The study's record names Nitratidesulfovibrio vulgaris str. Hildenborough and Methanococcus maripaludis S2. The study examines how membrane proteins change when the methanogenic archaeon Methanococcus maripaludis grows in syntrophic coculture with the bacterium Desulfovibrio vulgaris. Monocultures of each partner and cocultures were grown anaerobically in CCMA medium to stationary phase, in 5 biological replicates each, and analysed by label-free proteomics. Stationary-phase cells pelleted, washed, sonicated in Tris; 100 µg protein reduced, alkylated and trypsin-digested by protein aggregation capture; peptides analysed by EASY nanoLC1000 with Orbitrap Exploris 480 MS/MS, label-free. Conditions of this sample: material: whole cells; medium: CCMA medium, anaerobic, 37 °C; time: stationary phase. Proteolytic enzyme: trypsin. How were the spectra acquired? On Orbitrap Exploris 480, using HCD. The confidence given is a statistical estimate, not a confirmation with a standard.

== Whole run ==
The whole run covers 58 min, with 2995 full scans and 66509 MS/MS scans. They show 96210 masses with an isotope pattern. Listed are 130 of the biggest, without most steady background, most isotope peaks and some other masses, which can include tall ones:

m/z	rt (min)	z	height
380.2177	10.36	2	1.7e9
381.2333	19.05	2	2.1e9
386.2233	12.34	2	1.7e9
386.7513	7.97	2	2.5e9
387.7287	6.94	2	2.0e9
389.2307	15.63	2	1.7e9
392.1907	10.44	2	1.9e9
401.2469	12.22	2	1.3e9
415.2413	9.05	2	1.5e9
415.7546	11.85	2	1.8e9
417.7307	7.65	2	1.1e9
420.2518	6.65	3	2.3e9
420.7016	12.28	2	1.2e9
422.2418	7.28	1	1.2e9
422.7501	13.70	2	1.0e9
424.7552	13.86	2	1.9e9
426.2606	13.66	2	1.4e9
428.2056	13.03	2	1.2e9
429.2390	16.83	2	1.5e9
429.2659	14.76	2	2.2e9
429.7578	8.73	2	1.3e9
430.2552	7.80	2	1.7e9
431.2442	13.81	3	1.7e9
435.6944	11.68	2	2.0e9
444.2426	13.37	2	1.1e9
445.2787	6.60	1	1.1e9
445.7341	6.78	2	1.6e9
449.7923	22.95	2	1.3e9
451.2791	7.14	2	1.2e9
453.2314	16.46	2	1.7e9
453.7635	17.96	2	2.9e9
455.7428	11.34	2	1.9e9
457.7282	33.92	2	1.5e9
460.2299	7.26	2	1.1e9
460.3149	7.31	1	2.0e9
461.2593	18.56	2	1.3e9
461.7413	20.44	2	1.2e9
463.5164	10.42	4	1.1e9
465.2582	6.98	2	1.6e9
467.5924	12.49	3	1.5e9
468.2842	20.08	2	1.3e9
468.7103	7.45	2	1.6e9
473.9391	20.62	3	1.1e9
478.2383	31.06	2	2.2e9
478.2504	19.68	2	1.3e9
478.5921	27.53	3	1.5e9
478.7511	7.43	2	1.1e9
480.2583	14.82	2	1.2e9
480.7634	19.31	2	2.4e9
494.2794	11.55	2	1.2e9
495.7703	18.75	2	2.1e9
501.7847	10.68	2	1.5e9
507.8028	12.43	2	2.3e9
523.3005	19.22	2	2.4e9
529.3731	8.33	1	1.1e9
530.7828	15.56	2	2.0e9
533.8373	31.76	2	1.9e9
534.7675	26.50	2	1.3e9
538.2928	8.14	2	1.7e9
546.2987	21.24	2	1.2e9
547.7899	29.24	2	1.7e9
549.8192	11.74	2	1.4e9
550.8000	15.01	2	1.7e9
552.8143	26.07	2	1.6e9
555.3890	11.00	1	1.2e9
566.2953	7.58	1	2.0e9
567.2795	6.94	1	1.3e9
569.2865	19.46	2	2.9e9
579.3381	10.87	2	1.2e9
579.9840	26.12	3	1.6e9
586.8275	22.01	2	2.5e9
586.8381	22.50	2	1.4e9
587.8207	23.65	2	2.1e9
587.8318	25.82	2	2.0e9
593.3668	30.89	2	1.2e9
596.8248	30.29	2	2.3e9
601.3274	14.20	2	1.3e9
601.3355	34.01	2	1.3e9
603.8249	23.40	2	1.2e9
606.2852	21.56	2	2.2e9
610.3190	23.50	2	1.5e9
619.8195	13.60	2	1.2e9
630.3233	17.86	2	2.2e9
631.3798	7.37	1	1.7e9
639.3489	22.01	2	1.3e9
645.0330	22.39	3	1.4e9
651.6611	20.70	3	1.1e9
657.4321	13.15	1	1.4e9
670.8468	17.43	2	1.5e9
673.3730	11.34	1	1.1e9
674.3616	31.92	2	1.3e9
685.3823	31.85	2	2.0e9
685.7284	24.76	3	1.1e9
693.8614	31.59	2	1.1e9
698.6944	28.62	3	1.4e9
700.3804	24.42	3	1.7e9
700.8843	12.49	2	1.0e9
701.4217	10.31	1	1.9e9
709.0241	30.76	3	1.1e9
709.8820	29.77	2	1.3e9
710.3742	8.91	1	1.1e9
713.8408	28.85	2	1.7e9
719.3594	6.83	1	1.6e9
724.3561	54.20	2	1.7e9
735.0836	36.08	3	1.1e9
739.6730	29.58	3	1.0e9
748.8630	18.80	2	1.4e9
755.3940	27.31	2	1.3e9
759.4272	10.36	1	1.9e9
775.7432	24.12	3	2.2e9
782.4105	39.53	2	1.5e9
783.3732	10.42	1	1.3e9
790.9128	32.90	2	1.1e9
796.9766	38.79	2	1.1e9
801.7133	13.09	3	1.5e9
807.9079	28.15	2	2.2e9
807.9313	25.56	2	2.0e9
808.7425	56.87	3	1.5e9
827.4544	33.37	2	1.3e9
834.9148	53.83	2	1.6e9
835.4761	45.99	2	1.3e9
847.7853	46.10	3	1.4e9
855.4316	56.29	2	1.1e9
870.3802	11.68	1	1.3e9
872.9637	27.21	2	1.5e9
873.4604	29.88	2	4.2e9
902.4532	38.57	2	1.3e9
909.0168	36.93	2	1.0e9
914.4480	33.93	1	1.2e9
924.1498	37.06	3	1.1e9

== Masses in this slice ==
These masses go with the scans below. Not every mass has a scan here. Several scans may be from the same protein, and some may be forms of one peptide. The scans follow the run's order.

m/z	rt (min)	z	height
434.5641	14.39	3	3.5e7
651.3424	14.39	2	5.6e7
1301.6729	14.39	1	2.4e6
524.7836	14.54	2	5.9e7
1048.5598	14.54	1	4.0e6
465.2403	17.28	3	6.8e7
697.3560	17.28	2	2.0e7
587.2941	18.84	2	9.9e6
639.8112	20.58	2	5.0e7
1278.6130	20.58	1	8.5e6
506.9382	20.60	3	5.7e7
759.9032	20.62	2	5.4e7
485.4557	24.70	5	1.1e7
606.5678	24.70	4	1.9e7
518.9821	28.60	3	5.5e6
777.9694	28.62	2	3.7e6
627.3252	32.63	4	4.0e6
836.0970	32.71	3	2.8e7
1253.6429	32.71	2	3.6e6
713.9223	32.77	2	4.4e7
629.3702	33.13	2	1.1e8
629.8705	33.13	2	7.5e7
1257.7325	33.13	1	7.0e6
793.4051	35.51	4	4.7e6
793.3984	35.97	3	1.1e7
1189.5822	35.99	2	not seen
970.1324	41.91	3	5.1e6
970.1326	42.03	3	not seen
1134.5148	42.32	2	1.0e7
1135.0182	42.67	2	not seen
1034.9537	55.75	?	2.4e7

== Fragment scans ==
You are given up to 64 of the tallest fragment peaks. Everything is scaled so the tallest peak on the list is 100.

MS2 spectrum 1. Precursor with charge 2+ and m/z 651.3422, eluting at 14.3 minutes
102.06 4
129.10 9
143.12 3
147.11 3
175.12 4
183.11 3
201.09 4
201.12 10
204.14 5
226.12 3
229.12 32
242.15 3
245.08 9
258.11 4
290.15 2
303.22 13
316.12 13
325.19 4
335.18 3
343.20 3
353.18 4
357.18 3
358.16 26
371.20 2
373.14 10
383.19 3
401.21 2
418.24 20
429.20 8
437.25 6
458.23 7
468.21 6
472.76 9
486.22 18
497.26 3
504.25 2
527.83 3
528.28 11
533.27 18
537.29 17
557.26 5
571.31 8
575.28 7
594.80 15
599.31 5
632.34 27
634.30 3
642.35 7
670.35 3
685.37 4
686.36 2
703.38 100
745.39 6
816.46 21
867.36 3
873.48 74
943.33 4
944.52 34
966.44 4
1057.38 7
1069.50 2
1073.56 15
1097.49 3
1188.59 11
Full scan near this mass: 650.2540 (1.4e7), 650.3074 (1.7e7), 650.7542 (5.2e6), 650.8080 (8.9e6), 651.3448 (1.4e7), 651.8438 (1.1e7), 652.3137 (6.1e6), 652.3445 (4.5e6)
Call: LDEAGIAVDDRK, very high
From: Thioredoxin reductase, putative (DVU_1457, Q72C27, Nitratidesulfovibrio vulgaris)
Marked peaks: 102.06 is E immonium, 129.10 is y1-H2O, 147.11 is y1, 201.09 is EA internal, 201.12 is a2, 229.12 is b2, 242.15 is AGI internal, 245.08 is DE internal, 258.11 is EAG internal, 303.22 is y2, 316.12 is DEA internal, 358.16 is b3, 371.20 is EAGI internal, 373.14 is DEAG internal, 418.24 is y3, 429.20 is b4, 437.25 is y8++, 458.23 is a5, 468.21 is b5-H2O, 472.76 is y9++, 486.22 is b5, 528.28 is y10-H2O++, 533.27 is y4, 537.29 is y10++, 571.31 is a6, 594.80 is y11++, 599.31 is b6, 632.34 is y5, 642.35 is a7, 670.35 is b7, 685.37 is y6-H2O, 703.38 is y6, 816.46 is y7, 873.48 is y8, 944.52 is y9, 1073.56 is y10, 1188.59 is y11

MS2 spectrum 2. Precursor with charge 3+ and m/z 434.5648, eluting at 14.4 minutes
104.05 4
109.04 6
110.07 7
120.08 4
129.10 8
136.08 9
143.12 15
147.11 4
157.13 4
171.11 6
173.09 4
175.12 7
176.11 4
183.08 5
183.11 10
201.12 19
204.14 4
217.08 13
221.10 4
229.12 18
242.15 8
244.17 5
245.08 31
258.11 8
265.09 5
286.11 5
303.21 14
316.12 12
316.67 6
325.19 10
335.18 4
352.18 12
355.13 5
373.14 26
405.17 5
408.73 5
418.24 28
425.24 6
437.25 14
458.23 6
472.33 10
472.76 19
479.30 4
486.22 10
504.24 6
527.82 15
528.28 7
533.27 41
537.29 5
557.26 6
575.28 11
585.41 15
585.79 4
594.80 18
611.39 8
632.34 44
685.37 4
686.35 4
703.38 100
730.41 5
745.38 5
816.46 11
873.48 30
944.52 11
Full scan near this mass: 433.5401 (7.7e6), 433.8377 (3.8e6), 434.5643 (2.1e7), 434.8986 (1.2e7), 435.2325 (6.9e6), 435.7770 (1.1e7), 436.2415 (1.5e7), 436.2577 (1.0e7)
The same neutral mass as scan 1, in a different charge state and at about the same time. Recurring here: scan 1's y6, y7, y8, y8++, y9, y9++, y10++ and y11++.
Call: LDEAGIAVDDRK, very high
From: Thioredoxin reductase, putative (DVU_1457, Q72C27, Nitratidesulfovibrio vulgaris)
Marked peaks: 129.10 is y1-H2O, 143.12 is GI-CO internal, 147.11 is y1, 171.11 is GI internal, 201.12 is a2, 217.08 is DE-CO internal, 229.12 is b2, 242.15 is AGI internal, 245.08 is DE internal, 258.11 is EAG internal, 303.21 is y2, 316.12 is DEA internal, 316.67 is y5++, 373.14 is DEAG internal, 408.73 is y7++, 418.24 is y3, 437.25 is y8++, 458.23 is a5, 472.76 is y9++, 486.22 is b5, 528.28 is y10-H2O++, 533.27 is y4, 537.29 is y10++, 585.79 is y11-H2O++, 594.80 is y11++, 632.34 is y5, 685.37 is y6-H2O, 686.35 is y6-NH3, 703.38 is y6, 816.46 is y7, 873.48 is y8, 944.52 is y9

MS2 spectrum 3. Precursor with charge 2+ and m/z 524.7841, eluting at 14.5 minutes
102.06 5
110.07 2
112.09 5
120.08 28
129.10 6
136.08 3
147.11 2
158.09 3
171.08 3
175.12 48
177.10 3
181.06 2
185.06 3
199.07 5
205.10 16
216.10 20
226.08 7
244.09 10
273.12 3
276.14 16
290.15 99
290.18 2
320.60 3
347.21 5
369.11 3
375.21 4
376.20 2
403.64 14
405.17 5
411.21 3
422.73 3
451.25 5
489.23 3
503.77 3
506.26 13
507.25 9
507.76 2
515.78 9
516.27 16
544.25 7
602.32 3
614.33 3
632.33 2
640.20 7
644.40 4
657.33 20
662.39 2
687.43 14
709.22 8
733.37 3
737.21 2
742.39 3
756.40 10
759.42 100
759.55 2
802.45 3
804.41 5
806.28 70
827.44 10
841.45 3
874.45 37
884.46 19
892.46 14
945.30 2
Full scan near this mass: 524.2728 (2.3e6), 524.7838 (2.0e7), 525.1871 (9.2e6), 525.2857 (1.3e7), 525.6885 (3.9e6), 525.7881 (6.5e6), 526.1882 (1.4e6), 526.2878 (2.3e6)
Call: FGAVLRDDR, very high
From: Thioredoxin reductase, putative (DVU_1457, Q72C27, Nitratidesulfovibrio vulgaris)
Marked peaks: 112.09 is R-NH3 immonium, 120.08 is F immonium, 158.09 is y1-NH3, 175.12 is y1, 177.10 is a2, 205.10 is b2, 273.12 is y2-NH3, 276.14 is b3, 290.15 is y2, 347.21 is a4, 375.21 is b4, 405.17 is y3, 422.73 is y7++, 451.25 is y8++, 515.78 is p-H2O++, 516.27 is p-NH3++, 544.25 is y4-NH3, 644.40 is b6, 657.33 is y5-NH3, 742.39 is b7-NH3, 756.40 is y6-NH3, 759.42 is b7, 827.44 is y7-NH3, 874.45 is b8, 884.46 is y8-NH3

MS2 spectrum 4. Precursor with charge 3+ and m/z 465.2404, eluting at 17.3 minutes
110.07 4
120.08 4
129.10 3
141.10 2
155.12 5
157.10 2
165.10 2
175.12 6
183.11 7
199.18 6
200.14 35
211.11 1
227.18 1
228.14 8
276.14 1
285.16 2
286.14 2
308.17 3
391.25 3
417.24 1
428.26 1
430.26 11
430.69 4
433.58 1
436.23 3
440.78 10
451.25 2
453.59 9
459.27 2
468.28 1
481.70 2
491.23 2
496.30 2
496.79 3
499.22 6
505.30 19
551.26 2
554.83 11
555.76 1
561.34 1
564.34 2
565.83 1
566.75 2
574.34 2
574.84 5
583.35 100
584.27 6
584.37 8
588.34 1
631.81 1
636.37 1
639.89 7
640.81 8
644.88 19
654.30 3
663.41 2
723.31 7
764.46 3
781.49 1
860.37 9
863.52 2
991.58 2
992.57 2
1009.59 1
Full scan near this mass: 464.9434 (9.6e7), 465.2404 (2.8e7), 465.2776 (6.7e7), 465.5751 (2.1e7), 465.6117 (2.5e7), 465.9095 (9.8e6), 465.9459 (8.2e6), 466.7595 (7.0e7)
Call: ILGLHHGDDGGFR, very high
From: Thioredoxin reductase, putative (DVU_1457, Q72C27, Nitratidesulfovibrio vulgaris)
Marked peaks: 110.07 is H immonium, 120.08 is F immonium, 175.12 is y1, 199.18 is a2, 227.18 is b2, 276.14 is y5++, 430.69 is y8++, 436.23 is y4, 499.22 is y9++, 551.26 is y5, 555.76 is y10++, 584.27 is y11++, 631.81 is y12-H2O++, 640.81 is y12++, 723.31 is y7, 860.37 is y8
Probable co-eluting peptide: NLGVEVTVIHRR/3 at m/z 464.94, with 228.14 is b2, 285.16 is b3, 468.28 is y3, 781.49 is y6, 1009.59 is y8

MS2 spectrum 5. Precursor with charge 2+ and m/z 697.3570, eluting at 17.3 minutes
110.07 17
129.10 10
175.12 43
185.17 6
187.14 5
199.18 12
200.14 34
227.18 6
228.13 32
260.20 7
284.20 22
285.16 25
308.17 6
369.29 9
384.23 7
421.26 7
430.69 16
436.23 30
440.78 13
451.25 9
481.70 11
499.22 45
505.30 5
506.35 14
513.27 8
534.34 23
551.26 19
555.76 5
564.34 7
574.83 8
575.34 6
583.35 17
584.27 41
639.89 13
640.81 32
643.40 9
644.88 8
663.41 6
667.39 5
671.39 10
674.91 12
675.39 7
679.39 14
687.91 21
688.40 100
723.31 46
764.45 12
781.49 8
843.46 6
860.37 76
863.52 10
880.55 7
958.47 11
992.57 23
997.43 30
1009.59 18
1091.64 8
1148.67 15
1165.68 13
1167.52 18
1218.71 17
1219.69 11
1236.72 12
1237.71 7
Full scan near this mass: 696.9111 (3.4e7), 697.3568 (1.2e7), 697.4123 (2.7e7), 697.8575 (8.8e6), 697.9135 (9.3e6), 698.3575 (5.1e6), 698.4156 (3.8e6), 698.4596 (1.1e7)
The same neutral mass as scan 4, in a different charge state and at about the same time. Recurring here: that scan's y5, y7, y8, y8++, y9++, y10++, y11++ and y12++.
Call: ILGLHHGDDGGFR, very high
From: Thioredoxin reductase, putative (DVU_1457, Q72C27, Nitratidesulfovibrio vulgaris)
Marked peaks: 110.07 is H immonium, 175.12 is y1, 199.18 is a2, 227.18 is b2, 284.20 is b3, 308.17 is GLH internal, 421.26 is LGLH internal, 430.69 is y8++, 436.23 is y4, 499.22 is y9++, 506.35 is a5, 534.34 is b5, 551.26 is y5, 555.76 is y10++, 584.27 is y11++, 640.81 is y12++, 643.40 is a6, 671.39 is b6, 723.31 is y7, 843.46 is b8, 860.37 is y8, 958.47 is b9, 997.43 is y9, 1167.52 is y11
Probable co-eluting peptide: NLGVEVTVIHRR/2 at m/z 696.91, with 228.13 is b2, 285.16 is b3, 384.23 is b4, 513.27 is b5, 880.55 is y7, 1009.59 is y8, 1165.68 is y10

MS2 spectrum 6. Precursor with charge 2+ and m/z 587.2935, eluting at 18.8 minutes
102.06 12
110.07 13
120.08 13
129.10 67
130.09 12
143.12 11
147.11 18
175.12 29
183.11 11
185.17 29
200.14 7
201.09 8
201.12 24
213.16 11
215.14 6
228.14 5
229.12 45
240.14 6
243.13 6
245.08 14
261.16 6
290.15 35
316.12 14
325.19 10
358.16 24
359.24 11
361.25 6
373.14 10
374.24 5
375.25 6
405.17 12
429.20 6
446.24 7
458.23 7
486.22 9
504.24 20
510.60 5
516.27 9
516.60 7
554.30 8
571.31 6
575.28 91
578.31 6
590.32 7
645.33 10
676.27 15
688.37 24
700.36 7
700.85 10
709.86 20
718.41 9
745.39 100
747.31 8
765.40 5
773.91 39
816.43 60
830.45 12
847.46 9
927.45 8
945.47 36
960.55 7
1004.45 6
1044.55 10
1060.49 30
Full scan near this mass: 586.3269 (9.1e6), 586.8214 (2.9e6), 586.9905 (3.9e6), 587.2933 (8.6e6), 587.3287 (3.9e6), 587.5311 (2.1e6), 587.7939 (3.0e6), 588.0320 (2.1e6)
Relative to scan 1, this peptide measures about 128.10 Da lighter. Shared peaks include scan 1's b2, b3, b4 and b5. Shifted by that mass: scan 1's y2 to 175.12 (y1 here), y3 to 290.15 (y2 here), y4 to 405.17 (y3 here), y5 to 504.24 (y4 here), y6 to 575.28 (y5 here).
Call: LDEAGIAVDDR, very high
From: Thioredoxin reductase, putative (DVU_1457, Q72C27, Nitratidesulfovibrio vulgaris)
Marked peaks: 102.06 is E immonium, 175.12 is y1, 201.09 is EA internal, 201.12 is a2, 229.12 is b2, 245.08 is DE internal, 290.15 is y2, 316.12 is DEA internal, 358.16 is b3, 373.14 is DEAG internal, 405.17 is y3, 429.20 is b4, 458.23 is a5, 486.22 is b5, 504.24 is y4, 575.28 is y5, 688.37 is y6, 745.39 is y7, 816.43 is y8, 927.45 is y9-H2O, 945.47 is y9, 1060.49 is y10

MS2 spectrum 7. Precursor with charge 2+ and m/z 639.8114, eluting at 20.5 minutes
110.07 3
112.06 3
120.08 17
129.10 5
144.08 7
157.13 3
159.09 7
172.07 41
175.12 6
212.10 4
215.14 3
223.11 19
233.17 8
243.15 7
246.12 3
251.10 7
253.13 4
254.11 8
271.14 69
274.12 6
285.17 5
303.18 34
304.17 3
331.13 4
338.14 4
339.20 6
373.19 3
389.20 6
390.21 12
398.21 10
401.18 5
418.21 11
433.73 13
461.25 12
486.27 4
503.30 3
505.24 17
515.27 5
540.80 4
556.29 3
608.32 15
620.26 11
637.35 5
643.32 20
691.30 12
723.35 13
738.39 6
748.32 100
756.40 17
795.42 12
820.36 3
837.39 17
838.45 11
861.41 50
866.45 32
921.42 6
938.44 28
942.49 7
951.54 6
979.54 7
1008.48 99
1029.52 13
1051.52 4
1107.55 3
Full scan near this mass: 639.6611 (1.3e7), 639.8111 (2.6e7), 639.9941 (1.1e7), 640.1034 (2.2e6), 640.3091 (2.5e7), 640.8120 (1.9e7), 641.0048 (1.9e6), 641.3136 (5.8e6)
Call: NGVFLGADSDQR, very high
From: Thioredoxin reductase, putative (DVU_1457, Q72C27, Nitratidesulfovibrio vulgaris)
Marked peaks: 120.08 is F immonium, 144.08 is a2, 172.07 is b2, 175.12 is y1, 243.15 is a3, 253.13 is b3-H2O, 254.11 is b3-NH3, 271.14 is b3, 303.18 is y2, 331.13 is SDQ internal, 401.18 is b4-NH3, 418.21 is b4, 505.24 is y4, 620.26 is y5, 691.30 is y6, 748.32 is y7, 861.41 is b9, 1008.48 is y9, 1107.55 is y10
Probable co-eluting peptide: AGRPPSATGAITNDFAGASR/3 at m/z 639.66, with 285.17 is b3, 390.21 is y4, 461.25 is y5, 608.32 is y6, 637.35 is b7, 723.35 is y7, 738.39 is b8, 795.42 is b9, 837.39 is y8, 866.45 is b10, 938.44 is y9, 979.54 is b11, 1051.52 is y10

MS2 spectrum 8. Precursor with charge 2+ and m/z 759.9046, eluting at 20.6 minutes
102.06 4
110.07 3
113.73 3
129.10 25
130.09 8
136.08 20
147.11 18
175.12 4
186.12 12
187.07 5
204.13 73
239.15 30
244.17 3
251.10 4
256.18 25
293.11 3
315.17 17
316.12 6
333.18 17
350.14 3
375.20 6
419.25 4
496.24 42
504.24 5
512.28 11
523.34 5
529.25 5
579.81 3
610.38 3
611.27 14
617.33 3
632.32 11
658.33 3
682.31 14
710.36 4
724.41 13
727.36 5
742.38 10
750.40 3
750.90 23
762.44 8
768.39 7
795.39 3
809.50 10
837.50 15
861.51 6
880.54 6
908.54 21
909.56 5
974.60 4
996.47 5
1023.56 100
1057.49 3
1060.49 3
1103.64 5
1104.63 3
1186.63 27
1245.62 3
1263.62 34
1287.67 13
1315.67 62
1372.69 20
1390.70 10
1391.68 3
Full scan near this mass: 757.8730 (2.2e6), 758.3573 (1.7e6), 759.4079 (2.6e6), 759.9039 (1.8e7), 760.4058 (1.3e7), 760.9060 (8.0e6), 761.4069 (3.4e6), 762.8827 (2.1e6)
Call: VRPGISNIADYEGK, very high
From: Thioredoxin reductase, putative (DVU_1457, Q72C27, Nitratidesulfovibrio vulgaris)
Marked peaks: 102.06 is E immonium, 129.10 is y1-H2O, 130.09 is y1-NH3, 136.08 is Y immonium, 147.11 is y1, 186.12 is y2-H2O, 187.07 is AD internal, 204.13 is y2, 239.15 is b2-NH3, 256.18 is b2, 293.11 is YE internal, 315.17 is y3-H2O, 333.18 is y3, 350.14 is ADY internal, 419.25 is b8++, 496.24 is y4, 512.28 is b10++, 523.34 is b5, 611.27 is y5, 632.32 is y12++, 682.31 is y6, 710.36 is y13++, 724.41 is b7, 750.90 is p-H2O++, 795.39 is y7, 809.50 is a8, 837.50 is b8, 880.54 is a9, 908.54 is b9, 996.47 is y9, 1023.56 is b10, 1186.63 is b11, 1245.62 is y12-H2O, 1263.62 is y12, 1287.67 is a12, 1315.67 is b12, 1372.69 is b13

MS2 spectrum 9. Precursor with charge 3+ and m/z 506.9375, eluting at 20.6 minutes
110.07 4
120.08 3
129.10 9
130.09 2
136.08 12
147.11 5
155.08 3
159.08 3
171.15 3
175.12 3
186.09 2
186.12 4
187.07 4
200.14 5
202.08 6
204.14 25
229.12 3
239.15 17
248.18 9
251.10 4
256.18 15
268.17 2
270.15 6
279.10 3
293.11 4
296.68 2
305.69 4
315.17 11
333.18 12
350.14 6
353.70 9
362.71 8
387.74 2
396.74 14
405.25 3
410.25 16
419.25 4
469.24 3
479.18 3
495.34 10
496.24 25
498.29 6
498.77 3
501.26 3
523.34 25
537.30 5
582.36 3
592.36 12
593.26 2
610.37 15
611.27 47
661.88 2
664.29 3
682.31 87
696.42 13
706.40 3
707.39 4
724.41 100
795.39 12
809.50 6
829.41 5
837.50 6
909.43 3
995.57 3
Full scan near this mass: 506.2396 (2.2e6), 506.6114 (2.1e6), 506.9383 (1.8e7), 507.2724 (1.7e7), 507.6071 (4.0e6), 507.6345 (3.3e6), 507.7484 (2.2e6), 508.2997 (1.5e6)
The same neutral mass as scan 8, at another charge and at about the same time. The peaks in common include that scan's b8++, y1, y2, y3, y4, y5, y6 and y7.
Call: VRPGISNIADYEGK, very high
From: Thioredoxin reductase, putative (DVU_1457, Q72C27, Nitratidesulfovibrio vulgaris)
Marked peaks: 129.10 is y1-H2O, 130.09 is y1-NH3, 136.08 is Y immonium, 147.11 is y1, 155.08 is PG internal, 159.08 is AD-CO internal, 186.12 is y2-H2O, 187.07 is AD internal, 202.08 is SN internal, 204.14 is y2, 239.15 is b2-NH3, 251.10 is DY-CO internal, 256.18 is b2, 268.17 is PGI internal, 279.10 is DY internal, 293.11 is YE internal, 296.68 is b6-H2O++, 305.69 is b6++, 315.17 is y3-H2O, 333.18 is y3, 350.14 is ADY internal, 353.70 is b7-H2O++, 362.71 is b7++, 410.25 is b4, 419.25 is b8++, 469.24 is PGISN internal, 479.18 is ADYE internal, 495.34 is a5, 496.24 is y4, 501.26 is p-NH3+++, 523.34 is b5, 592.36 is b6-H2O, 593.26 is y5-H2O, 610.37 is b6, 611.27 is y5, 664.29 is y6-H2O, 682.31 is y6, 696.42 is a7, 706.40 is b7-H2O, 707.39 is b7-NH3, 724.41 is b7, 795.39 is y7, 809.50 is a8, 837.50 is b8, 909.43 is y8

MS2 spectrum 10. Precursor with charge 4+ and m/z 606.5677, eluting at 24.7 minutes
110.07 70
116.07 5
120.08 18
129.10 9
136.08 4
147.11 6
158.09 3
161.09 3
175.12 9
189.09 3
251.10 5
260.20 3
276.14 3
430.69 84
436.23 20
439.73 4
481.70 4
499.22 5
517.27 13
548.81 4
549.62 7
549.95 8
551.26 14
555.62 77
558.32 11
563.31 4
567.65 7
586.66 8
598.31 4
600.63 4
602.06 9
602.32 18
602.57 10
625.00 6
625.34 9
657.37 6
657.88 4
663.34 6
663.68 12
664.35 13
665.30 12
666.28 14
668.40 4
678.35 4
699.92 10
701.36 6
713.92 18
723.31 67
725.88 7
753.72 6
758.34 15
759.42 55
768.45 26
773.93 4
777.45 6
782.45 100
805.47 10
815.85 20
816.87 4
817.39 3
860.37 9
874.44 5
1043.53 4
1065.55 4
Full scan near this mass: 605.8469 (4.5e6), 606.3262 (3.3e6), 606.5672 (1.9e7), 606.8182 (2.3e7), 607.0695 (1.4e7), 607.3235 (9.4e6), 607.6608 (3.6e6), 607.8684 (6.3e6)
Compared with scan 5, the neutral mass is about 1029.54 Da heavier. Recurring here: that scan's y1, y4, y5, y7, y8, y8++ and y9++.
Call: FGAVLRDDRILGLHHGDDGGFR, very high
From: Thioredoxin reductase, putative (DVU_1457, Q72C27, Nitratidesulfovibrio vulgaris)
Marked peaks: 110.07 is H immonium, 120.08 is F immonium, 158.09 is y1-NH3, 175.12 is y1, 276.14 is b3, 430.69 is y8++, 436.23 is y4, 499.22 is y9++, 517.27 is y14+++, 551.26 is y5, 555.62 is y15+++, 567.65 is b15+++, 586.66 is b16+++, 602.06 is p-H2O++++, 602.32 is p-NH3++++, 602.57 is p-NH3++++ M+1, 625.00 is b17+++, 625.34 is b17+++ M+1, 657.37 is b12++, 663.34 is b18+++, 663.68 is b18+++ M+1, 666.28 is y6, 701.36 is b20+++, 713.92 is b13++, 723.31 is y7, 759.42 is b7, 773.93 is b14-NH3++, 782.45 is b14++, 860.37 is y8, 874.44 is b8, 1065.55 is y19-H2O++

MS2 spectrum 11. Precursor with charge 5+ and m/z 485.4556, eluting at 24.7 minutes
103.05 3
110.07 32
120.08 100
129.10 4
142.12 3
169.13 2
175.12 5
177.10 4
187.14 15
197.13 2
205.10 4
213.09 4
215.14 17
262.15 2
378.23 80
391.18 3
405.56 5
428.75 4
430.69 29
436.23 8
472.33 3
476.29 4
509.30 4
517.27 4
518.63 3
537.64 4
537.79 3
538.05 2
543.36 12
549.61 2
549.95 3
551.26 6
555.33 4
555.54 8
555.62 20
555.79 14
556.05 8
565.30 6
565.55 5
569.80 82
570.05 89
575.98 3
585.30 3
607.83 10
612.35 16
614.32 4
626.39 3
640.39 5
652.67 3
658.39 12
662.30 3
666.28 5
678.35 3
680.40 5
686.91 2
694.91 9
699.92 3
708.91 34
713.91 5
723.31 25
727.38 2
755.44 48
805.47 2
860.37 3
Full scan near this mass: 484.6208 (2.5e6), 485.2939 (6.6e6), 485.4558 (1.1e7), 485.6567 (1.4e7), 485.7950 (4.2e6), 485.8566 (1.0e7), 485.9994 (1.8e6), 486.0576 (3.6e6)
Same neutral mass as scan 10, at another charge and at about the same time. The peaks in common include that scan's y4, y5, y6, y7, y8, y8++, y14+++ and y15+++.
Call: FGAVLRDDRILGLHHGDDGGFR, high
From: Thioredoxin reductase, putative (DVU_1457, Q72C27, Nitratidesulfovibrio vulgaris)
Marked peaks: 110.07 is H immonium, 120.08 is F immonium, 175.12 is y1, 177.10 is a2, 205.10 is b2, 430.69 is y8++, 436.23 is y4, 517.27 is y14+++, 551.26 is y5, 555.62 is y15+++, 666.28 is y6, 713.91 is b13++, 723.31 is y7, 860.37 is y8

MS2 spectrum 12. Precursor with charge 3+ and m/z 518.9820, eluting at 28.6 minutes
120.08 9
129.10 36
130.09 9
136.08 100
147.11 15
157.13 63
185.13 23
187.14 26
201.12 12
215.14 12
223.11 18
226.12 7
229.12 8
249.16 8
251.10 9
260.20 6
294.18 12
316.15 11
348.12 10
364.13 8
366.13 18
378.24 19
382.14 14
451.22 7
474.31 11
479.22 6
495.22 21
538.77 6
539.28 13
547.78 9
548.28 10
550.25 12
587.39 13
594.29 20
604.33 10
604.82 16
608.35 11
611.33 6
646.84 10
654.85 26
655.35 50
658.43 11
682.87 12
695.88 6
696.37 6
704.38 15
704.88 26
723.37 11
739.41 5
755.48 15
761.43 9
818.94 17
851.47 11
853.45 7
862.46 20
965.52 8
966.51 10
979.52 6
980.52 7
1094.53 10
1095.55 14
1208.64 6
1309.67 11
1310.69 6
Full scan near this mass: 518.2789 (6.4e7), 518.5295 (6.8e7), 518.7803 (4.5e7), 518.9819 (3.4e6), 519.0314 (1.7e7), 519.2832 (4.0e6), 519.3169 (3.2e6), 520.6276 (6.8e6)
Call: KIASLEGTPALSVLR, high
From: Thioredoxin reductase, putative (DVU_1457, Q72C27, Nitratidesulfovibrio vulgaris)
Marked peaks: 378.24 is y7++, 474.31 is y4, 587.39 is y5, 658.43 is y6, 755.48 is y7

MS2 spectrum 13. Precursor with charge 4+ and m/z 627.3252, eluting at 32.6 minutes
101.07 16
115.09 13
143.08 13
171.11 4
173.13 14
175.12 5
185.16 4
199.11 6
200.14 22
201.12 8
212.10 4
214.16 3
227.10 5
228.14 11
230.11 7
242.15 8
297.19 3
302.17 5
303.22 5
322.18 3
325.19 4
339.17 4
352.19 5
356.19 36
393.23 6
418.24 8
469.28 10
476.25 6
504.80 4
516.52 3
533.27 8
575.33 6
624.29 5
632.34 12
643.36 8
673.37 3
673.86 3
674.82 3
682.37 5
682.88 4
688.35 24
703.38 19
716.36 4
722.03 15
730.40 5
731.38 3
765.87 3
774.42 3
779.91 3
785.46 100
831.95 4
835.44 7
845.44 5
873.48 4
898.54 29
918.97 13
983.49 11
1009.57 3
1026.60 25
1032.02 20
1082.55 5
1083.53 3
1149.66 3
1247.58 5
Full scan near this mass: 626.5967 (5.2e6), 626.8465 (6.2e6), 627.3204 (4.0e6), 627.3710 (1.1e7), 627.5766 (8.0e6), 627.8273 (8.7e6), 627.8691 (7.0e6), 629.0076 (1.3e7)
Relative to scan 2, this peptide measures about 1204.60 Da heavier. The peaks in common include scan 2's y2, y3, y4, y5, y6 and y8. Shifted by that mass, divided by the ion's charge: scan 2's y5++ to 918.97 (y16++ here).
Call: AASITPEFMTRLDEAGIAVDDRK, very high
From: Thioredoxin reductase, putative (DVU_1457, Q72C27, Nitratidesulfovibrio vulgaris)
Marked peaks: 115.09 is a2, 143.08 is b2, 212.10 is b3-H2O, 230.11 is b3, 242.15 is AGI internal, 302.17 is SIT internal, 303.22 is y2, 325.19 is b4-H2O, 352.19 is y6++, 418.24 is y3, 533.27 is y4, 632.34 is y5, 688.35 is y18+++, 703.38 is y6, 722.03 is y19+++, 779.91 is y14++, 845.44 is y15++, 873.48 is y8, 918.97 is y16++, 983.49 is y17++, 1032.02 is y18++, 1082.55 is y19++

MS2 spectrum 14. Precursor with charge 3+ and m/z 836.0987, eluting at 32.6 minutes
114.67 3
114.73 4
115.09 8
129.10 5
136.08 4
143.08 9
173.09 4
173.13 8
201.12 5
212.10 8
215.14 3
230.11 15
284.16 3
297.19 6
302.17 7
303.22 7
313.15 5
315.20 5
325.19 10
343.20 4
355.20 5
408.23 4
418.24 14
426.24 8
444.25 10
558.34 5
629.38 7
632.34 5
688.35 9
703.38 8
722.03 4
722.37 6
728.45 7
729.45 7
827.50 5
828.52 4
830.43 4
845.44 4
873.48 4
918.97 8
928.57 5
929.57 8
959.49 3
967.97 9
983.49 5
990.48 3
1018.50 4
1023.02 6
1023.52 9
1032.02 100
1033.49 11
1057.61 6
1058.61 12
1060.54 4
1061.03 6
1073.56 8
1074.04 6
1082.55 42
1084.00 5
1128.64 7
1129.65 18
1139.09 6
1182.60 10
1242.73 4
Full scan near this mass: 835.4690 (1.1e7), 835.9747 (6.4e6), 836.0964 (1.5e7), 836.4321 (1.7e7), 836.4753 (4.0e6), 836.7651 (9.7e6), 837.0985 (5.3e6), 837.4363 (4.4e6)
The same neutral mass as scan 13, in a different charge state and at about the same time. Recurring here: scan 13's y5, y6, y8, y15++, y16++, y17++, y18++ and y19++.
Call: AASITPEFMTRLDEAGIAVDDRK, very high
From: Thioredoxin reductase, putative (DVU_1457, Q72C27, Nitratidesulfovibrio vulgaris)
Marked peaks: 115.09 is a2, 129.10 is y1-H2O, 143.08 is b2, 173.13 is SI-CO internal, 201.12 is SI internal, 212.10 is b3-H2O, 215.14 is IT internal, 230.11 is b3, 284.16 is SIT-H2O internal, 302.17 is SIT internal, 303.22 is y2, 315.20 is a4, 325.19 is b4-H2O, 343.20 is b4, 418.24 is y3, 426.24 is b5-H2O, 444.25 is b5, 632.34 is y5, 703.38 is y6, 830.43 is p-NH3+++, 845.44 is y15++, 873.48 is y8, 918.97 is y16++, 983.49 is y17++, 1023.02 is y18-H2O++, 1023.52 is y18-NH3++, 1032.02 is y18++, 1073.56 is y10, 1074.04 is y19-NH3++, 1082.55 is y19++, 1139.09 is y20++, 1182.60 is y21++
Probable co-eluting peptide: LGGNSLAETVVAGGIVGR/2 at m/z 835.47, with 558.34 is y6, 629.38 is y7, 728.45 is y8, 928.57 is y10, 1057.61 is y11, 1128.64 is y12

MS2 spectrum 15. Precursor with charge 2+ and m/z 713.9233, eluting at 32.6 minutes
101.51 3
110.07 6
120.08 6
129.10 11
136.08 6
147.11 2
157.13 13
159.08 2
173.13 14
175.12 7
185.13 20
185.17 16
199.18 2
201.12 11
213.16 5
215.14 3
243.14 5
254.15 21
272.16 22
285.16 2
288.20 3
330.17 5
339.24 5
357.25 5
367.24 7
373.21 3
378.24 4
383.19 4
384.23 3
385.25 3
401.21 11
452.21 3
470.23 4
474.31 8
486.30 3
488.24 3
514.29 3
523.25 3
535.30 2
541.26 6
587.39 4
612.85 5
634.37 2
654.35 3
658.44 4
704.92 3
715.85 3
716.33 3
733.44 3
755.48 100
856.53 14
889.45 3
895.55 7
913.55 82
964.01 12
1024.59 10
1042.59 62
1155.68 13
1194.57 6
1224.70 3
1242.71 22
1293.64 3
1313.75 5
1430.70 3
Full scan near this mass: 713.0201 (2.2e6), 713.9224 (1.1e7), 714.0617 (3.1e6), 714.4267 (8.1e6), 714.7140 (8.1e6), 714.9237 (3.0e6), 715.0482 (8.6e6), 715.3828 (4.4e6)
Against scan 12, this peptide measures about 128.09 Da lighter. Recurring here: that scan's y4, y5, y7 and y7++.
Call: IASLEGTPALSVLR, very high
From: Thioredoxin reductase, putative (DVU_1457, Q72C27, Nitratidesulfovibrio vulgaris)
Marked peaks: 157.13 is a2, 159.08 is AS internal, 173.13 is SL-CO internal, 175.12 is y1, 185.13 is b2, 185.17 is VL-CO internal, 201.12 is SL internal, 213.16 is VL internal, 215.14 is LE-CO internal, 243.14 is LE internal, 254.15 is b3-H2O, 272.16 is b3, 288.20 is y2, 330.17 is SLE internal, 357.25 is a4, 367.24 is b4-H2O, 378.24 is y7++, 385.25 is b4, 401.21 is ASLE internal, 474.31 is y4, 514.29 is b5, 587.39 is y5, 612.85 is y12-H2O++, 654.35 is b7-H2O, 755.48 is y7, 856.53 is y8, 895.55 is y9-H2O, 913.55 is y9, 1024.59 is y10-H2O, 1042.59 is y10, 1155.68 is y11, 1224.70 is y12-H2O, 1242.71 is y12, 1313.75 is y13

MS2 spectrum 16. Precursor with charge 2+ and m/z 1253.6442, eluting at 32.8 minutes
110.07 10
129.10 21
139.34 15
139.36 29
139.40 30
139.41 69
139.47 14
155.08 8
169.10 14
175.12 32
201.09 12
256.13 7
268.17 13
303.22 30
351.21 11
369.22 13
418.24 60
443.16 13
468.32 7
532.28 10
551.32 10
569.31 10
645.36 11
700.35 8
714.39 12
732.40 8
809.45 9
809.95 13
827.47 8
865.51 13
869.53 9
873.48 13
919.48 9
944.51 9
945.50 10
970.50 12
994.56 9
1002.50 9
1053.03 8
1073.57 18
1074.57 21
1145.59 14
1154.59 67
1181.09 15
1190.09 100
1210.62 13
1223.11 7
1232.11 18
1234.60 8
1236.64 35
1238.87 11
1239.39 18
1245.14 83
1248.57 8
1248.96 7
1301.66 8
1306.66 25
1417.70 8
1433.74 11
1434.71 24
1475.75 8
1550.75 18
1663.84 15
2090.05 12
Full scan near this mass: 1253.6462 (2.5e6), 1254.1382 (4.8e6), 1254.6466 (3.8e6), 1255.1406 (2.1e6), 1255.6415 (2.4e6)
The same neutral mass as scan 14, in a different charge state and at about the same time. Recurring here: that scan's y2, y3, y8 and y10.
Call: AASITPEFMTRLDEAGIAVDDRK, high
From: Thioredoxin reductase, putative (DVU_1457, Q72C27, Nitratidesulfovibrio vulgaris)
Marked peaks: 129.10 is y1-H2O, 303.22 is y2, 418.24 is y3, 873.48 is y8, 944.51 is y9, 1073.57 is y10, 1074.57 is y10 M+1, 1245.14 is p-NH3++, 1301.66 is y12, 1433.74 is b13

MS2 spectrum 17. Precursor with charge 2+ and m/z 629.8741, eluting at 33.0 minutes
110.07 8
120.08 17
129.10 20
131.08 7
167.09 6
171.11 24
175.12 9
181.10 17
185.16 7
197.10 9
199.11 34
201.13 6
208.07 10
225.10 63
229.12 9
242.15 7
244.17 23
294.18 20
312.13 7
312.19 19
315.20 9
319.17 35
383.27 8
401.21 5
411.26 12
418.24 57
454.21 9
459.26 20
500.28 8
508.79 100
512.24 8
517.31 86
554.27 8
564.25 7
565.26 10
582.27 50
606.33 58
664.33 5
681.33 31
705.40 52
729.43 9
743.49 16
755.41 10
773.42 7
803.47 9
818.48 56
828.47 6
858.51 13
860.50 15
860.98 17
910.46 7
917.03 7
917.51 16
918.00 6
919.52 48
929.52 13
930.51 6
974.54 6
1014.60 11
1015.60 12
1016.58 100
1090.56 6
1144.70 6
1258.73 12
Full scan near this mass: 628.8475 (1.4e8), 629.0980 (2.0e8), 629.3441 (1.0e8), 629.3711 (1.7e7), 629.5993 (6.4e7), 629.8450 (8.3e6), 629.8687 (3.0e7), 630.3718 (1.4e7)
Call: AGIPTLVFGSAPK selected as M+1, very high
From: Thioredoxin reductase, putative (DVU_1457, Q72C27, Nitratidesulfovibrio vulgaris)
Marked peaks: 120.08 is F immonium, 129.10 is y1-H2O, 242.15 is b3, 244.17 is y2, 294.18 is IPT-H2O internal, 312.19 is IPT internal, 315.20 is y3, 411.26 is PTLV internal, 459.26 is y5, 500.28 is y10-NH3++, 508.79 is y10++, 606.33 is y6, 705.40 is y7, 818.48 is y8, 919.52 is y9, 1016.58 is y10

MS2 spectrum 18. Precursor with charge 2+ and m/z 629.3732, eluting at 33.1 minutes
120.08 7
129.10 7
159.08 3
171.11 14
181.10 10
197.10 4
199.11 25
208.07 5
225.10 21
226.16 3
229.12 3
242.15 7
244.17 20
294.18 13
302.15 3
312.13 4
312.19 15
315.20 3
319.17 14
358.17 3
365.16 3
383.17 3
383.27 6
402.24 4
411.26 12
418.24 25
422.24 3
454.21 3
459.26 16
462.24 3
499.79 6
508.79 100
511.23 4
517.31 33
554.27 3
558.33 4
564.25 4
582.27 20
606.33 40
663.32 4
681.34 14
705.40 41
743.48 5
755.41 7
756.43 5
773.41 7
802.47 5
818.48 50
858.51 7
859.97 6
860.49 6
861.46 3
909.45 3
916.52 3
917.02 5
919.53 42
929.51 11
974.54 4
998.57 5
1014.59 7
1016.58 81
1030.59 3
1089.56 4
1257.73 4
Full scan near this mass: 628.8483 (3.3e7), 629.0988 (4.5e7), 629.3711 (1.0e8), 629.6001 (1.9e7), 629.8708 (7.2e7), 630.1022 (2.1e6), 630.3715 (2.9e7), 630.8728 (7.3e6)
Call: AGIPTLVFGSAPK, high
From: Thioredoxin reductase, putative (DVU_1457, Q72C27, Nitratidesulfovibrio vulgaris)
Marked peaks: 120.08 is F immonium, 129.10 is y1-H2O, 159.08 is SA internal, 171.11 is GI internal, 181.10 is PT-H2O internal, 199.11 is PT internal, 226.16 is y2-H2O, 242.15 is b3, 244.17 is y2, 294.18 is IPT-H2O internal, 312.19 is IPT internal, 315.20 is y3, 402.24 is y4, 411.26 is PTLV internal, 422.24 is b5-H2O, 459.26 is y5, 499.79 is y10-H2O++, 508.79 is y10++, 558.33 is PTLVF internal, 606.33 is y6, 705.40 is y7, 818.48 is y8, 919.53 is y9, 998.57 is y10-H2O, 1016.58 is y10, 1257.73 is p
Probable co-eluting peptide: SHSAAGAVIDFAKDKGVDLIVVGSR/4 at m/z 628.85, with 225.10 is b2, 312.13 is b3, 319.17 is y3, 383.17 is b4, 418.24 is y4, 454.21 is b5, 511.23 is b6, 517.31 is y5, 582.27 is b7, 681.34 is b8, 743.48 is y7, 858.51 is y8, 909.45 is b10, 1014.59 is y10

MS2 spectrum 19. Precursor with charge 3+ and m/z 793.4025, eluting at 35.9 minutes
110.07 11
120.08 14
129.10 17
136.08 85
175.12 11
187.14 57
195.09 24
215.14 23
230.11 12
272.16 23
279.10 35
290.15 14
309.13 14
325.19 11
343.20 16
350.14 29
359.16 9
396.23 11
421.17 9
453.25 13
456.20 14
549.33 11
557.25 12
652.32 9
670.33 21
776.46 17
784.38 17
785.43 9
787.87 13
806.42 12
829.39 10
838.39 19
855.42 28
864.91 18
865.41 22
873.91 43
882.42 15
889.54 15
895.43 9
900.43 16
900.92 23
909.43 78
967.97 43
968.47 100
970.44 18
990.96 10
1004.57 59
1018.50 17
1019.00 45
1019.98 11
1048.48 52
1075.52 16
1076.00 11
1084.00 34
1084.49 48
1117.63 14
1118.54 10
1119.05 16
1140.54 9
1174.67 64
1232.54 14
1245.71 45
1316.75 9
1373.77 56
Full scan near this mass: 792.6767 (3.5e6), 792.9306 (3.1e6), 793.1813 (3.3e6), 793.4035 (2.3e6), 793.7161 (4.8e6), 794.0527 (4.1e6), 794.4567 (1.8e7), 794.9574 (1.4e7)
Against scan 13, this peptide measures about 128.09 Da lighter. The peaks in common include scan 13's b3. Moved by the same mass, divided by the ion's charge: scan 13's y18++ to 967.97 (y17++ here), y19++ to 1018.50 (y18++ here).
Call: AASITPEFMTRLDEAGIAVDDR, high
From: Thioredoxin reductase, putative (DVU_1457, Q72C27, Nitratidesulfovibrio vulgaris)
Marked peaks: 120.08 is F immonium, 175.12 is y1, 230.11 is b3, 290.15 is y2, 325.19 is b4-H2O, 343.20 is b4, 967.97 is y17++, 1018.50 is y18++

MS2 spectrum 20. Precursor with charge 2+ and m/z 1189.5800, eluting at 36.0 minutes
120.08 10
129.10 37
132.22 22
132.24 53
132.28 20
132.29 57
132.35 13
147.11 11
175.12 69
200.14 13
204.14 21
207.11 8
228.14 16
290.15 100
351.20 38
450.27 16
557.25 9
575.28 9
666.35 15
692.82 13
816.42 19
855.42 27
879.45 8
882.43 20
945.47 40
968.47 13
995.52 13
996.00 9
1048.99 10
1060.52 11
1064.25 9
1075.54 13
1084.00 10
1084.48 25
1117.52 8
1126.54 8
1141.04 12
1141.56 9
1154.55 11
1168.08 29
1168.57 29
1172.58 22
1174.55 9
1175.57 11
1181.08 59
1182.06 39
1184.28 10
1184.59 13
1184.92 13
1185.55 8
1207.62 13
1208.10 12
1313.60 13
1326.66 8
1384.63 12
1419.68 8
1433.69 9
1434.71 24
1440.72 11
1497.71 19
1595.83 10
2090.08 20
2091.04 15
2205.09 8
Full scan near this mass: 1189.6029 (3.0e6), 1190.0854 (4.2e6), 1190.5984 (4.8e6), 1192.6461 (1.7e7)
Compared with scan 6, the neutral mass is about 1204.57 Da heavier. Shared peaks include scan 6's y1, y2, y5, y8 and y9.
Call: AASITPEFMTRLDEAGIAVDDR, low
From: Thioredoxin reductase, putative (DVU_1457, Q72C27, Nitratidesulfovibrio vulgaris), if the peptide is right
Marked peaks: 120.08 is F immonium, 175.12 is y1, 290.15 is y2, 575.28 is y5, 816.42 is y8, 945.47 is y9, 1181.08 is p-NH3++

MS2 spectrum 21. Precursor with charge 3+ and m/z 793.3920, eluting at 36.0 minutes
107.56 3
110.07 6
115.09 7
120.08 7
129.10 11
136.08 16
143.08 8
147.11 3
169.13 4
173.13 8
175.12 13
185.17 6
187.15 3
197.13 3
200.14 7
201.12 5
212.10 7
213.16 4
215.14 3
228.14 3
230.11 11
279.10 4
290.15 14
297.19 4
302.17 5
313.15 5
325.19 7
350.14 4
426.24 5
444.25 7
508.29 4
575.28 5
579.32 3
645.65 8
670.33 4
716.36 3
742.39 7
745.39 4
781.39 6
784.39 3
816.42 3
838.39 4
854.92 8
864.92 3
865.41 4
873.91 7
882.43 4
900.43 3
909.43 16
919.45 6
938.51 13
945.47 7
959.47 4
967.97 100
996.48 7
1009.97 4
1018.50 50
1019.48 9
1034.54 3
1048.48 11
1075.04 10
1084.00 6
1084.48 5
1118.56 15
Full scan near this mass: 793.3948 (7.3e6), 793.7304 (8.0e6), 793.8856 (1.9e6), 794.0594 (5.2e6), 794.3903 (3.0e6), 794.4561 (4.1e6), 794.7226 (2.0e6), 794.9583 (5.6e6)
Same precursor as scan 19 and at about the same time. The peaks in common include scan 19's b3, y1, y2, y17++ and y18++.
Call: AASITPEFMTRLDEAGIAVDDR, high
From: Thioredoxin reductase, putative (DVU_1457, Q72C27, Nitratidesulfovibrio vulgaris)
Marked peaks: 115.09 is a2, 120.08 is F immonium, 143.08 is b2, 173.13 is SI-CO internal, 175.12 is y1, 187.15 is IT-CO internal, 197.13 is IT-H2O internal, 201.12 is SI internal, 212.10 is b3-H2O, 215.14 is IT internal, 230.11 is b3, 290.15 is y2, 302.17 is SIT internal, 325.19 is b4-H2O, 426.24 is b5-H2O, 444.25 is b5, 575.28 is y5, 745.39 is y7, 781.39 is y14++, 816.42 is y8, 854.92 is y15++, 919.45 is y16++, 945.47 is y9, 959.47 is y17-NH3++, 967.97 is y17++, 1018.50 is y18++, 1075.04 is y19++, 1118.56 is y20++

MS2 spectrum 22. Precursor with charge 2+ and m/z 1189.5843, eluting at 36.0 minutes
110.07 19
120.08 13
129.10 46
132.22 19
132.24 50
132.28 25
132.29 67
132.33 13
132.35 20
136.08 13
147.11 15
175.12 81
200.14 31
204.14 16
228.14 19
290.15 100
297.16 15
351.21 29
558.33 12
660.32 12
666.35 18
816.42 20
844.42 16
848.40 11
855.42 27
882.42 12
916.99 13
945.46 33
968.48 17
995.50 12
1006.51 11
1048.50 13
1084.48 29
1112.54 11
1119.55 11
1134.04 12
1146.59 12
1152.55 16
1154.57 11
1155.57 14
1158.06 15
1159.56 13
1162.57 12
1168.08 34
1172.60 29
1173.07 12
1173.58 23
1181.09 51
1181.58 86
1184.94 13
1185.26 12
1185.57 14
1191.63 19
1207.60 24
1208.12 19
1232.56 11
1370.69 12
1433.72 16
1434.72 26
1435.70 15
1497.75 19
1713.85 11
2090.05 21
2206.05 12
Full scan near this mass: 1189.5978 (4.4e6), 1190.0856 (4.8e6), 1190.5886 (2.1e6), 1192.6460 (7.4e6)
The same neutral mass as scan 21, at another charge and at about the same time. The peaks in common include that scan's y1, y2 and y8.
Call: AASITPEFMTRLDEAGIAVDDR, low
From: Thioredoxin reductase, putative (DVU_1457, Q72C27, Nitratidesulfovibrio vulgaris), if the peptide is right
Marked peaks: 120.08 is F immonium, 175.12 is y1, 290.15 is y2, 816.42 is y8, 1155.57 is y11-H2O, 1173.58 is y11, 1181.09 is p-NH3++, 1181.58 is p-NH3++ M+1, 1433.72 is b13, 1434.72 is b13 M+1

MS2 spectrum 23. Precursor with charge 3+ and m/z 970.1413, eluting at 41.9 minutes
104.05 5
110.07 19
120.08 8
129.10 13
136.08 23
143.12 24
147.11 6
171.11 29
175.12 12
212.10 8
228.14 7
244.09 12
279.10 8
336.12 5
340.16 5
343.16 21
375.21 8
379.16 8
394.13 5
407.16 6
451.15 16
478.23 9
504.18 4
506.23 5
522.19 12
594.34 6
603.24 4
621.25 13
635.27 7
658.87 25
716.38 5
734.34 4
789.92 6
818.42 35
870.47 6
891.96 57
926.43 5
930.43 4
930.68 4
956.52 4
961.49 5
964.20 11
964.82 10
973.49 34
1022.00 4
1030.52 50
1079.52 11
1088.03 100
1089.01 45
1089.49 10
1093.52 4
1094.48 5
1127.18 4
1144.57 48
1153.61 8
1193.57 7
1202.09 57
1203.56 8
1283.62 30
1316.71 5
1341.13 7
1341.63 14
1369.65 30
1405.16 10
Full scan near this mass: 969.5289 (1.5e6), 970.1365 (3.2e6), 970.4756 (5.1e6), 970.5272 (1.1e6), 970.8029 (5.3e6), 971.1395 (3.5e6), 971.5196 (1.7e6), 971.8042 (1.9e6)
Call: VAGDYDIDNYFGFDETITGRELIER, high
From: Thioredoxin reductase, putative (DVU_1457, Q72C27, Nitratidesulfovibrio vulgaris)
Marked peaks: 120.08 is F immonium, 136.08 is Y immonium, 143.12 is a2, 171.11 is b2, 175.12 is y1, 228.14 is b3, 244.09 is AGD internal, 279.10 is DY internal, 336.12 is GDY internal, 343.16 is b4, 394.13 is DYD internal, 407.16 is AGDY internal, 451.15 is GDYD internal, 478.23 is a5, 506.23 is b5, 594.34 is y10++, 603.24 is b6-H2O, 621.25 is b6, 658.87 is y11++, 716.38 is y12++, 734.34 is b7, 789.92 is y13++, 818.42 is y14++, 891.96 is y15++, 956.52 is y8-NH3, 973.49 is y16++, 1022.00 is y17-NH3++, 1030.52 is y17++, 1079.52 is y18-NH3++, 1088.03 is y18++, 1144.57 is y19++, 1193.57 is y20-NH3++, 1202.09 is y20++, 1283.62 is y21++, 1316.71 is y11, 1341.13 is y22++, 1341.63 is y22++ M+1, 1369.65 is y23++, 1405.16 is y24++

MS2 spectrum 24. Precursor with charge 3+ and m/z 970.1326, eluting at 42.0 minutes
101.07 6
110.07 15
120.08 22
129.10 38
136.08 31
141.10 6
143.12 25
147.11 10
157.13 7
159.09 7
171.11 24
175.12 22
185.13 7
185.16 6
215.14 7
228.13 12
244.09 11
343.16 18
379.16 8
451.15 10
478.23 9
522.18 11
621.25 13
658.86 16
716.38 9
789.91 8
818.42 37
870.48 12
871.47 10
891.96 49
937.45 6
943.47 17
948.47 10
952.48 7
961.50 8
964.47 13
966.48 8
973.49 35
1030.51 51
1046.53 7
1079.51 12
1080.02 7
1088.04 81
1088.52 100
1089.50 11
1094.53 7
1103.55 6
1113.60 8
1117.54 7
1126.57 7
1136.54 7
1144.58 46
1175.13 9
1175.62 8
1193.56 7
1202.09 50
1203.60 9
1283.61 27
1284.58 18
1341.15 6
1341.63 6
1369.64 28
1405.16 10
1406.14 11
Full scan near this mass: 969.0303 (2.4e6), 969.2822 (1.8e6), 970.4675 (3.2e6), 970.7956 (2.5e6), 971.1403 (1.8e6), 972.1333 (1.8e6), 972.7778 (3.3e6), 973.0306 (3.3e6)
The same precursor as scan 23 and at about the same time. Recurring here: that scan's y16++, y17++, y18++, y19++, y20++, y21++, y23++ and y24++.
Call: VAGDYDIDNYFGFDETITGRELIER, very high
From: Thioredoxin reductase, putative (DVU_1457, Q72C27, Nitratidesulfovibrio vulgaris)
Marked peaks: 120.08 is F immonium, 136.08 is Y immonium, 143.12 is a2, 171.11 is b2, 175.12 is y1, 215.14 is TI internal, 228.13 is b3, 244.09 is AGD internal, 343.16 is b4, 451.15 is GDYD internal, 621.25 is b6, 658.86 is y11++, 716.38 is y12++, 789.91 is y13++, 818.42 is y14++, 891.96 is y15++, 964.47 is y16-H2O++, 973.49 is y16++, 1030.51 is y17++, 1079.51 is y18-NH3++, 1088.04 is y18++, 1144.58 is y19++, 1193.56 is y20-NH3++, 1202.09 is y20++, 1283.61 is y21++, 1369.64 is y23++, 1405.16 is y24++

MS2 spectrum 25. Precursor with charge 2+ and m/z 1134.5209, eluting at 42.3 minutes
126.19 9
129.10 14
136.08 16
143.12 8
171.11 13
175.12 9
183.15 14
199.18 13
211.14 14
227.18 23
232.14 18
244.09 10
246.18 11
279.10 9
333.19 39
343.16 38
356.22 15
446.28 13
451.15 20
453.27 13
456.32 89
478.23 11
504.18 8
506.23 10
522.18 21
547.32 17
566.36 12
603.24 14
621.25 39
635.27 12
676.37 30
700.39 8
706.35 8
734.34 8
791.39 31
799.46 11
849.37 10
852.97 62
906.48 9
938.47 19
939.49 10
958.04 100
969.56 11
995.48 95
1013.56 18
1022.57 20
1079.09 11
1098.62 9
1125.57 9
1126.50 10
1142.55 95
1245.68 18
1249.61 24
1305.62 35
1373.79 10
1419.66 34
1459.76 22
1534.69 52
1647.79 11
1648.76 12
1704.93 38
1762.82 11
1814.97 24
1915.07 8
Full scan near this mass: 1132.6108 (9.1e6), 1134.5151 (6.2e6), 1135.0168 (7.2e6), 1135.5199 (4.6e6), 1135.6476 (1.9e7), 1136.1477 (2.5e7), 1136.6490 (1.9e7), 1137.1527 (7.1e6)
Compared with scan 24, the neutral mass is about 640.35 Da lighter. Recurring here: scan 24's b2, b4, b6 and y1.
Call: VAGDYDIDNYFGFDETITGR, very high
From: Thioredoxin reductase, putative (DVU_1457, Q72C27, Nitratidesulfovibrio vulgaris)
Marked peaks: 136.08 is Y immonium, 143.12 is a2, 171.11 is b2, 175.12 is y1, 232.14 is y2, 244.09 is AGD internal, 279.10 is DY internal, 333.19 is y3, 343.16 is b4, 446.28 is y4, 451.15 is GDYD internal, 478.23 is a5, 506.23 is b5, 547.32 is y5, 603.24 is b6-H2O, 621.25 is b6, 676.37 is y6, 706.35 is a7, 734.34 is b7, 791.39 is y7, 849.37 is b8, 938.47 is y8, 995.48 is y9, 1142.55 is y10, 1305.62 is y11, 1419.66 is y12, 1534.69 is y13, 1647.79 is y14, 1762.82 is y15

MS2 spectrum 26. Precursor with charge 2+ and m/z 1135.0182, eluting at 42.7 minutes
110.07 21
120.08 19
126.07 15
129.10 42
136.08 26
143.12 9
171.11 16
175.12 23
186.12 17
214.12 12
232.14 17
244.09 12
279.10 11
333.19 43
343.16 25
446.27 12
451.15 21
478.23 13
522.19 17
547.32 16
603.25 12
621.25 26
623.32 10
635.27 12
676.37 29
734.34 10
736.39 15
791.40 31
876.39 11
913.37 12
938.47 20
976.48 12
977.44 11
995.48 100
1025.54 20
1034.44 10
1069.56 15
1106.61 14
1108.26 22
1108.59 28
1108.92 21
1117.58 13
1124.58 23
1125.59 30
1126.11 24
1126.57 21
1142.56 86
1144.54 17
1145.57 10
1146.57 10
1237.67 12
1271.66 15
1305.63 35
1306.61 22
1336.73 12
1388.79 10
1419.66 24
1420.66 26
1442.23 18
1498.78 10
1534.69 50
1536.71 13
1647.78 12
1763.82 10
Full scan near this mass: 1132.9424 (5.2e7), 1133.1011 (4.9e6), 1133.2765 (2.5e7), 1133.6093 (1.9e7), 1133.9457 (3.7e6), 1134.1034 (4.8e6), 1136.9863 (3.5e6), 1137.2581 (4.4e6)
Call: VAGDYDIDNYFGFDETITGR selected as M+1, very high
From: Thioredoxin reductase, putative (DVU_1457, Q72C27, Nitratidesulfovibrio vulgaris)
Marked peaks: 120.08 is F immonium, 136.08 is Y immonium, 143.12 is a2, 171.11 is b2, 175.12 is y1, 232.14 is y2, 244.09 is AGD internal, 279.10 is DY internal, 333.19 is y3, 343.16 is b4, 446.27 is y4, 451.15 is GDYD internal, 547.32 is y5, 603.25 is b6-H2O, 621.25 is b6, 676.37 is y6, 734.34 is b7, 791.40 is y7, 938.47 is y8, 995.48 is y9, 1142.56 is y10, 1305.63 is y11, 1419.66 is y12, 1420.66 is y12 M+1, 1534.69 is y13, 1647.78 is y14

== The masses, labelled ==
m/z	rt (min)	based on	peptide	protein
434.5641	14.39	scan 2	LDEAGIAVDDRK	Thioredoxin reductase, putative (Q72C27)
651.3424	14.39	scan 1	LDEAGIAVDDRK	Thioredoxin reductase, putative (Q72C27)
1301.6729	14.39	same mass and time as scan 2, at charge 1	LDEAGIAVDDRK	Thioredoxin reductase, putative (Q72C27)
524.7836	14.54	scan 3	FGAVLRDDR	Thioredoxin reductase, putative (Q72C27)
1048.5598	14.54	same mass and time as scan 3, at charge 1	FGAVLRDDR	Thioredoxin reductase, putative (Q72C27)
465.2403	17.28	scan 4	ILGLHHGDDGGFR	Thioredoxin reductase, putative (Q72C27)
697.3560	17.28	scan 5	ILGLHHGDDGGFR	Thioredoxin reductase, putative (Q72C27)
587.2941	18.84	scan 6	LDEAGIAVDDR	Thioredoxin reductase, putative (Q72C27)
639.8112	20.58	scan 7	NGVFLGADSDQR	Thioredoxin reductase, putative (Q72C27)
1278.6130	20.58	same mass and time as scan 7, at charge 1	NGVFLGADSDQR	Thioredoxin reductase, putative (Q72C27)
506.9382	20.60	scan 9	VRPGISNIADYEGK	Thioredoxin reductase, putative (Q72C27)
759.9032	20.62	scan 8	VRPGISNIADYEGK	Thioredoxin reductase, putative (Q72C27)
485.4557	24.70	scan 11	FGAVLRDDRILGLHHGDDGGFR	Thioredoxin reductase, putative (Q72C27)
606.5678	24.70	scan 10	FGAVLRDDRILGLHHGDDGGFR	Thioredoxin reductase, putative (Q72C27)
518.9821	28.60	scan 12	KIASLEGTPALSVLR	Thioredoxin reductase, putative (Q72C27)
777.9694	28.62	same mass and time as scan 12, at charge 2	KIASLEGTPALSVLR	Thioredoxin reductase, putative (Q72C27)
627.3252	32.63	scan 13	AASITPEFMTRLDEAGIAVDDRK	Thioredoxin reductase, putative (Q72C27)
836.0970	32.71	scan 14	AASITPEFMTRLDEAGIAVDDRK	Thioredoxin reductase, putative (Q72C27)
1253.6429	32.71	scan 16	AASITPEFMTRLDEAGIAVDDRK	Thioredoxin reductase, putative (Q72C27)
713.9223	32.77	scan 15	IASLEGTPALSVLR	Thioredoxin reductase, putative (Q72C27)
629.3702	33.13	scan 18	AGIPTLVFGSAPK	Thioredoxin reductase, putative (Q72C27)
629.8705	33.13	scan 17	AGIPTLVFGSAPK selected as M+1	Thioredoxin reductase, putative (Q72C27)
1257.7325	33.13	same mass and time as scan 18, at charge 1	AGIPTLVFGSAPK	Thioredoxin reductase, putative (Q72C27)
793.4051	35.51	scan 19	AASITPEFMTRLDEAGIAVDDR	Thioredoxin reductase, putative (Q72C27)
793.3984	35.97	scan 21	AASITPEFMTRLDEAGIAVDDR	Thioredoxin reductase, putative (Q72C27)
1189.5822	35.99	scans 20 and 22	AASITPEFMTRLDEAGIAVDDR (uncertain)	Thioredoxin reductase, putative (Q72C27), if the peptide is right
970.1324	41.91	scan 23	VAGDYDIDNYFGFDETITGRELIER	Thioredoxin reductase, putative (Q72C27)
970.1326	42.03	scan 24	VAGDYDIDNYFGFDETITGRELIER	Thioredoxin reductase, putative (Q72C27)
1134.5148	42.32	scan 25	VAGDYDIDNYFGFDETITGR	Thioredoxin reductase, putative (Q72C27)
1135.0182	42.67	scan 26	VAGDYDIDNYFGFDETITGR selected as M+1	Thioredoxin reductase, putative (Q72C27)
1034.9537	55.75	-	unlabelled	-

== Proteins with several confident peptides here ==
- Scans 1, 2, 3, 4, 5, 6, 7, 8, 9, 10, 11, 12, 13, 14, 15, 16, 17, 18, 19, 21, 23, 24, 25 and 26: 14 peptides of Thioredoxin reductase, putative (DVU_1457, Q72C27, Nitratidesulfovibrio vulgaris). These scans cover residues 25-62, 70-91, 113-126, 175-211 and 244-255 of its 309 residues. Scans 20 and 22 may belong here too.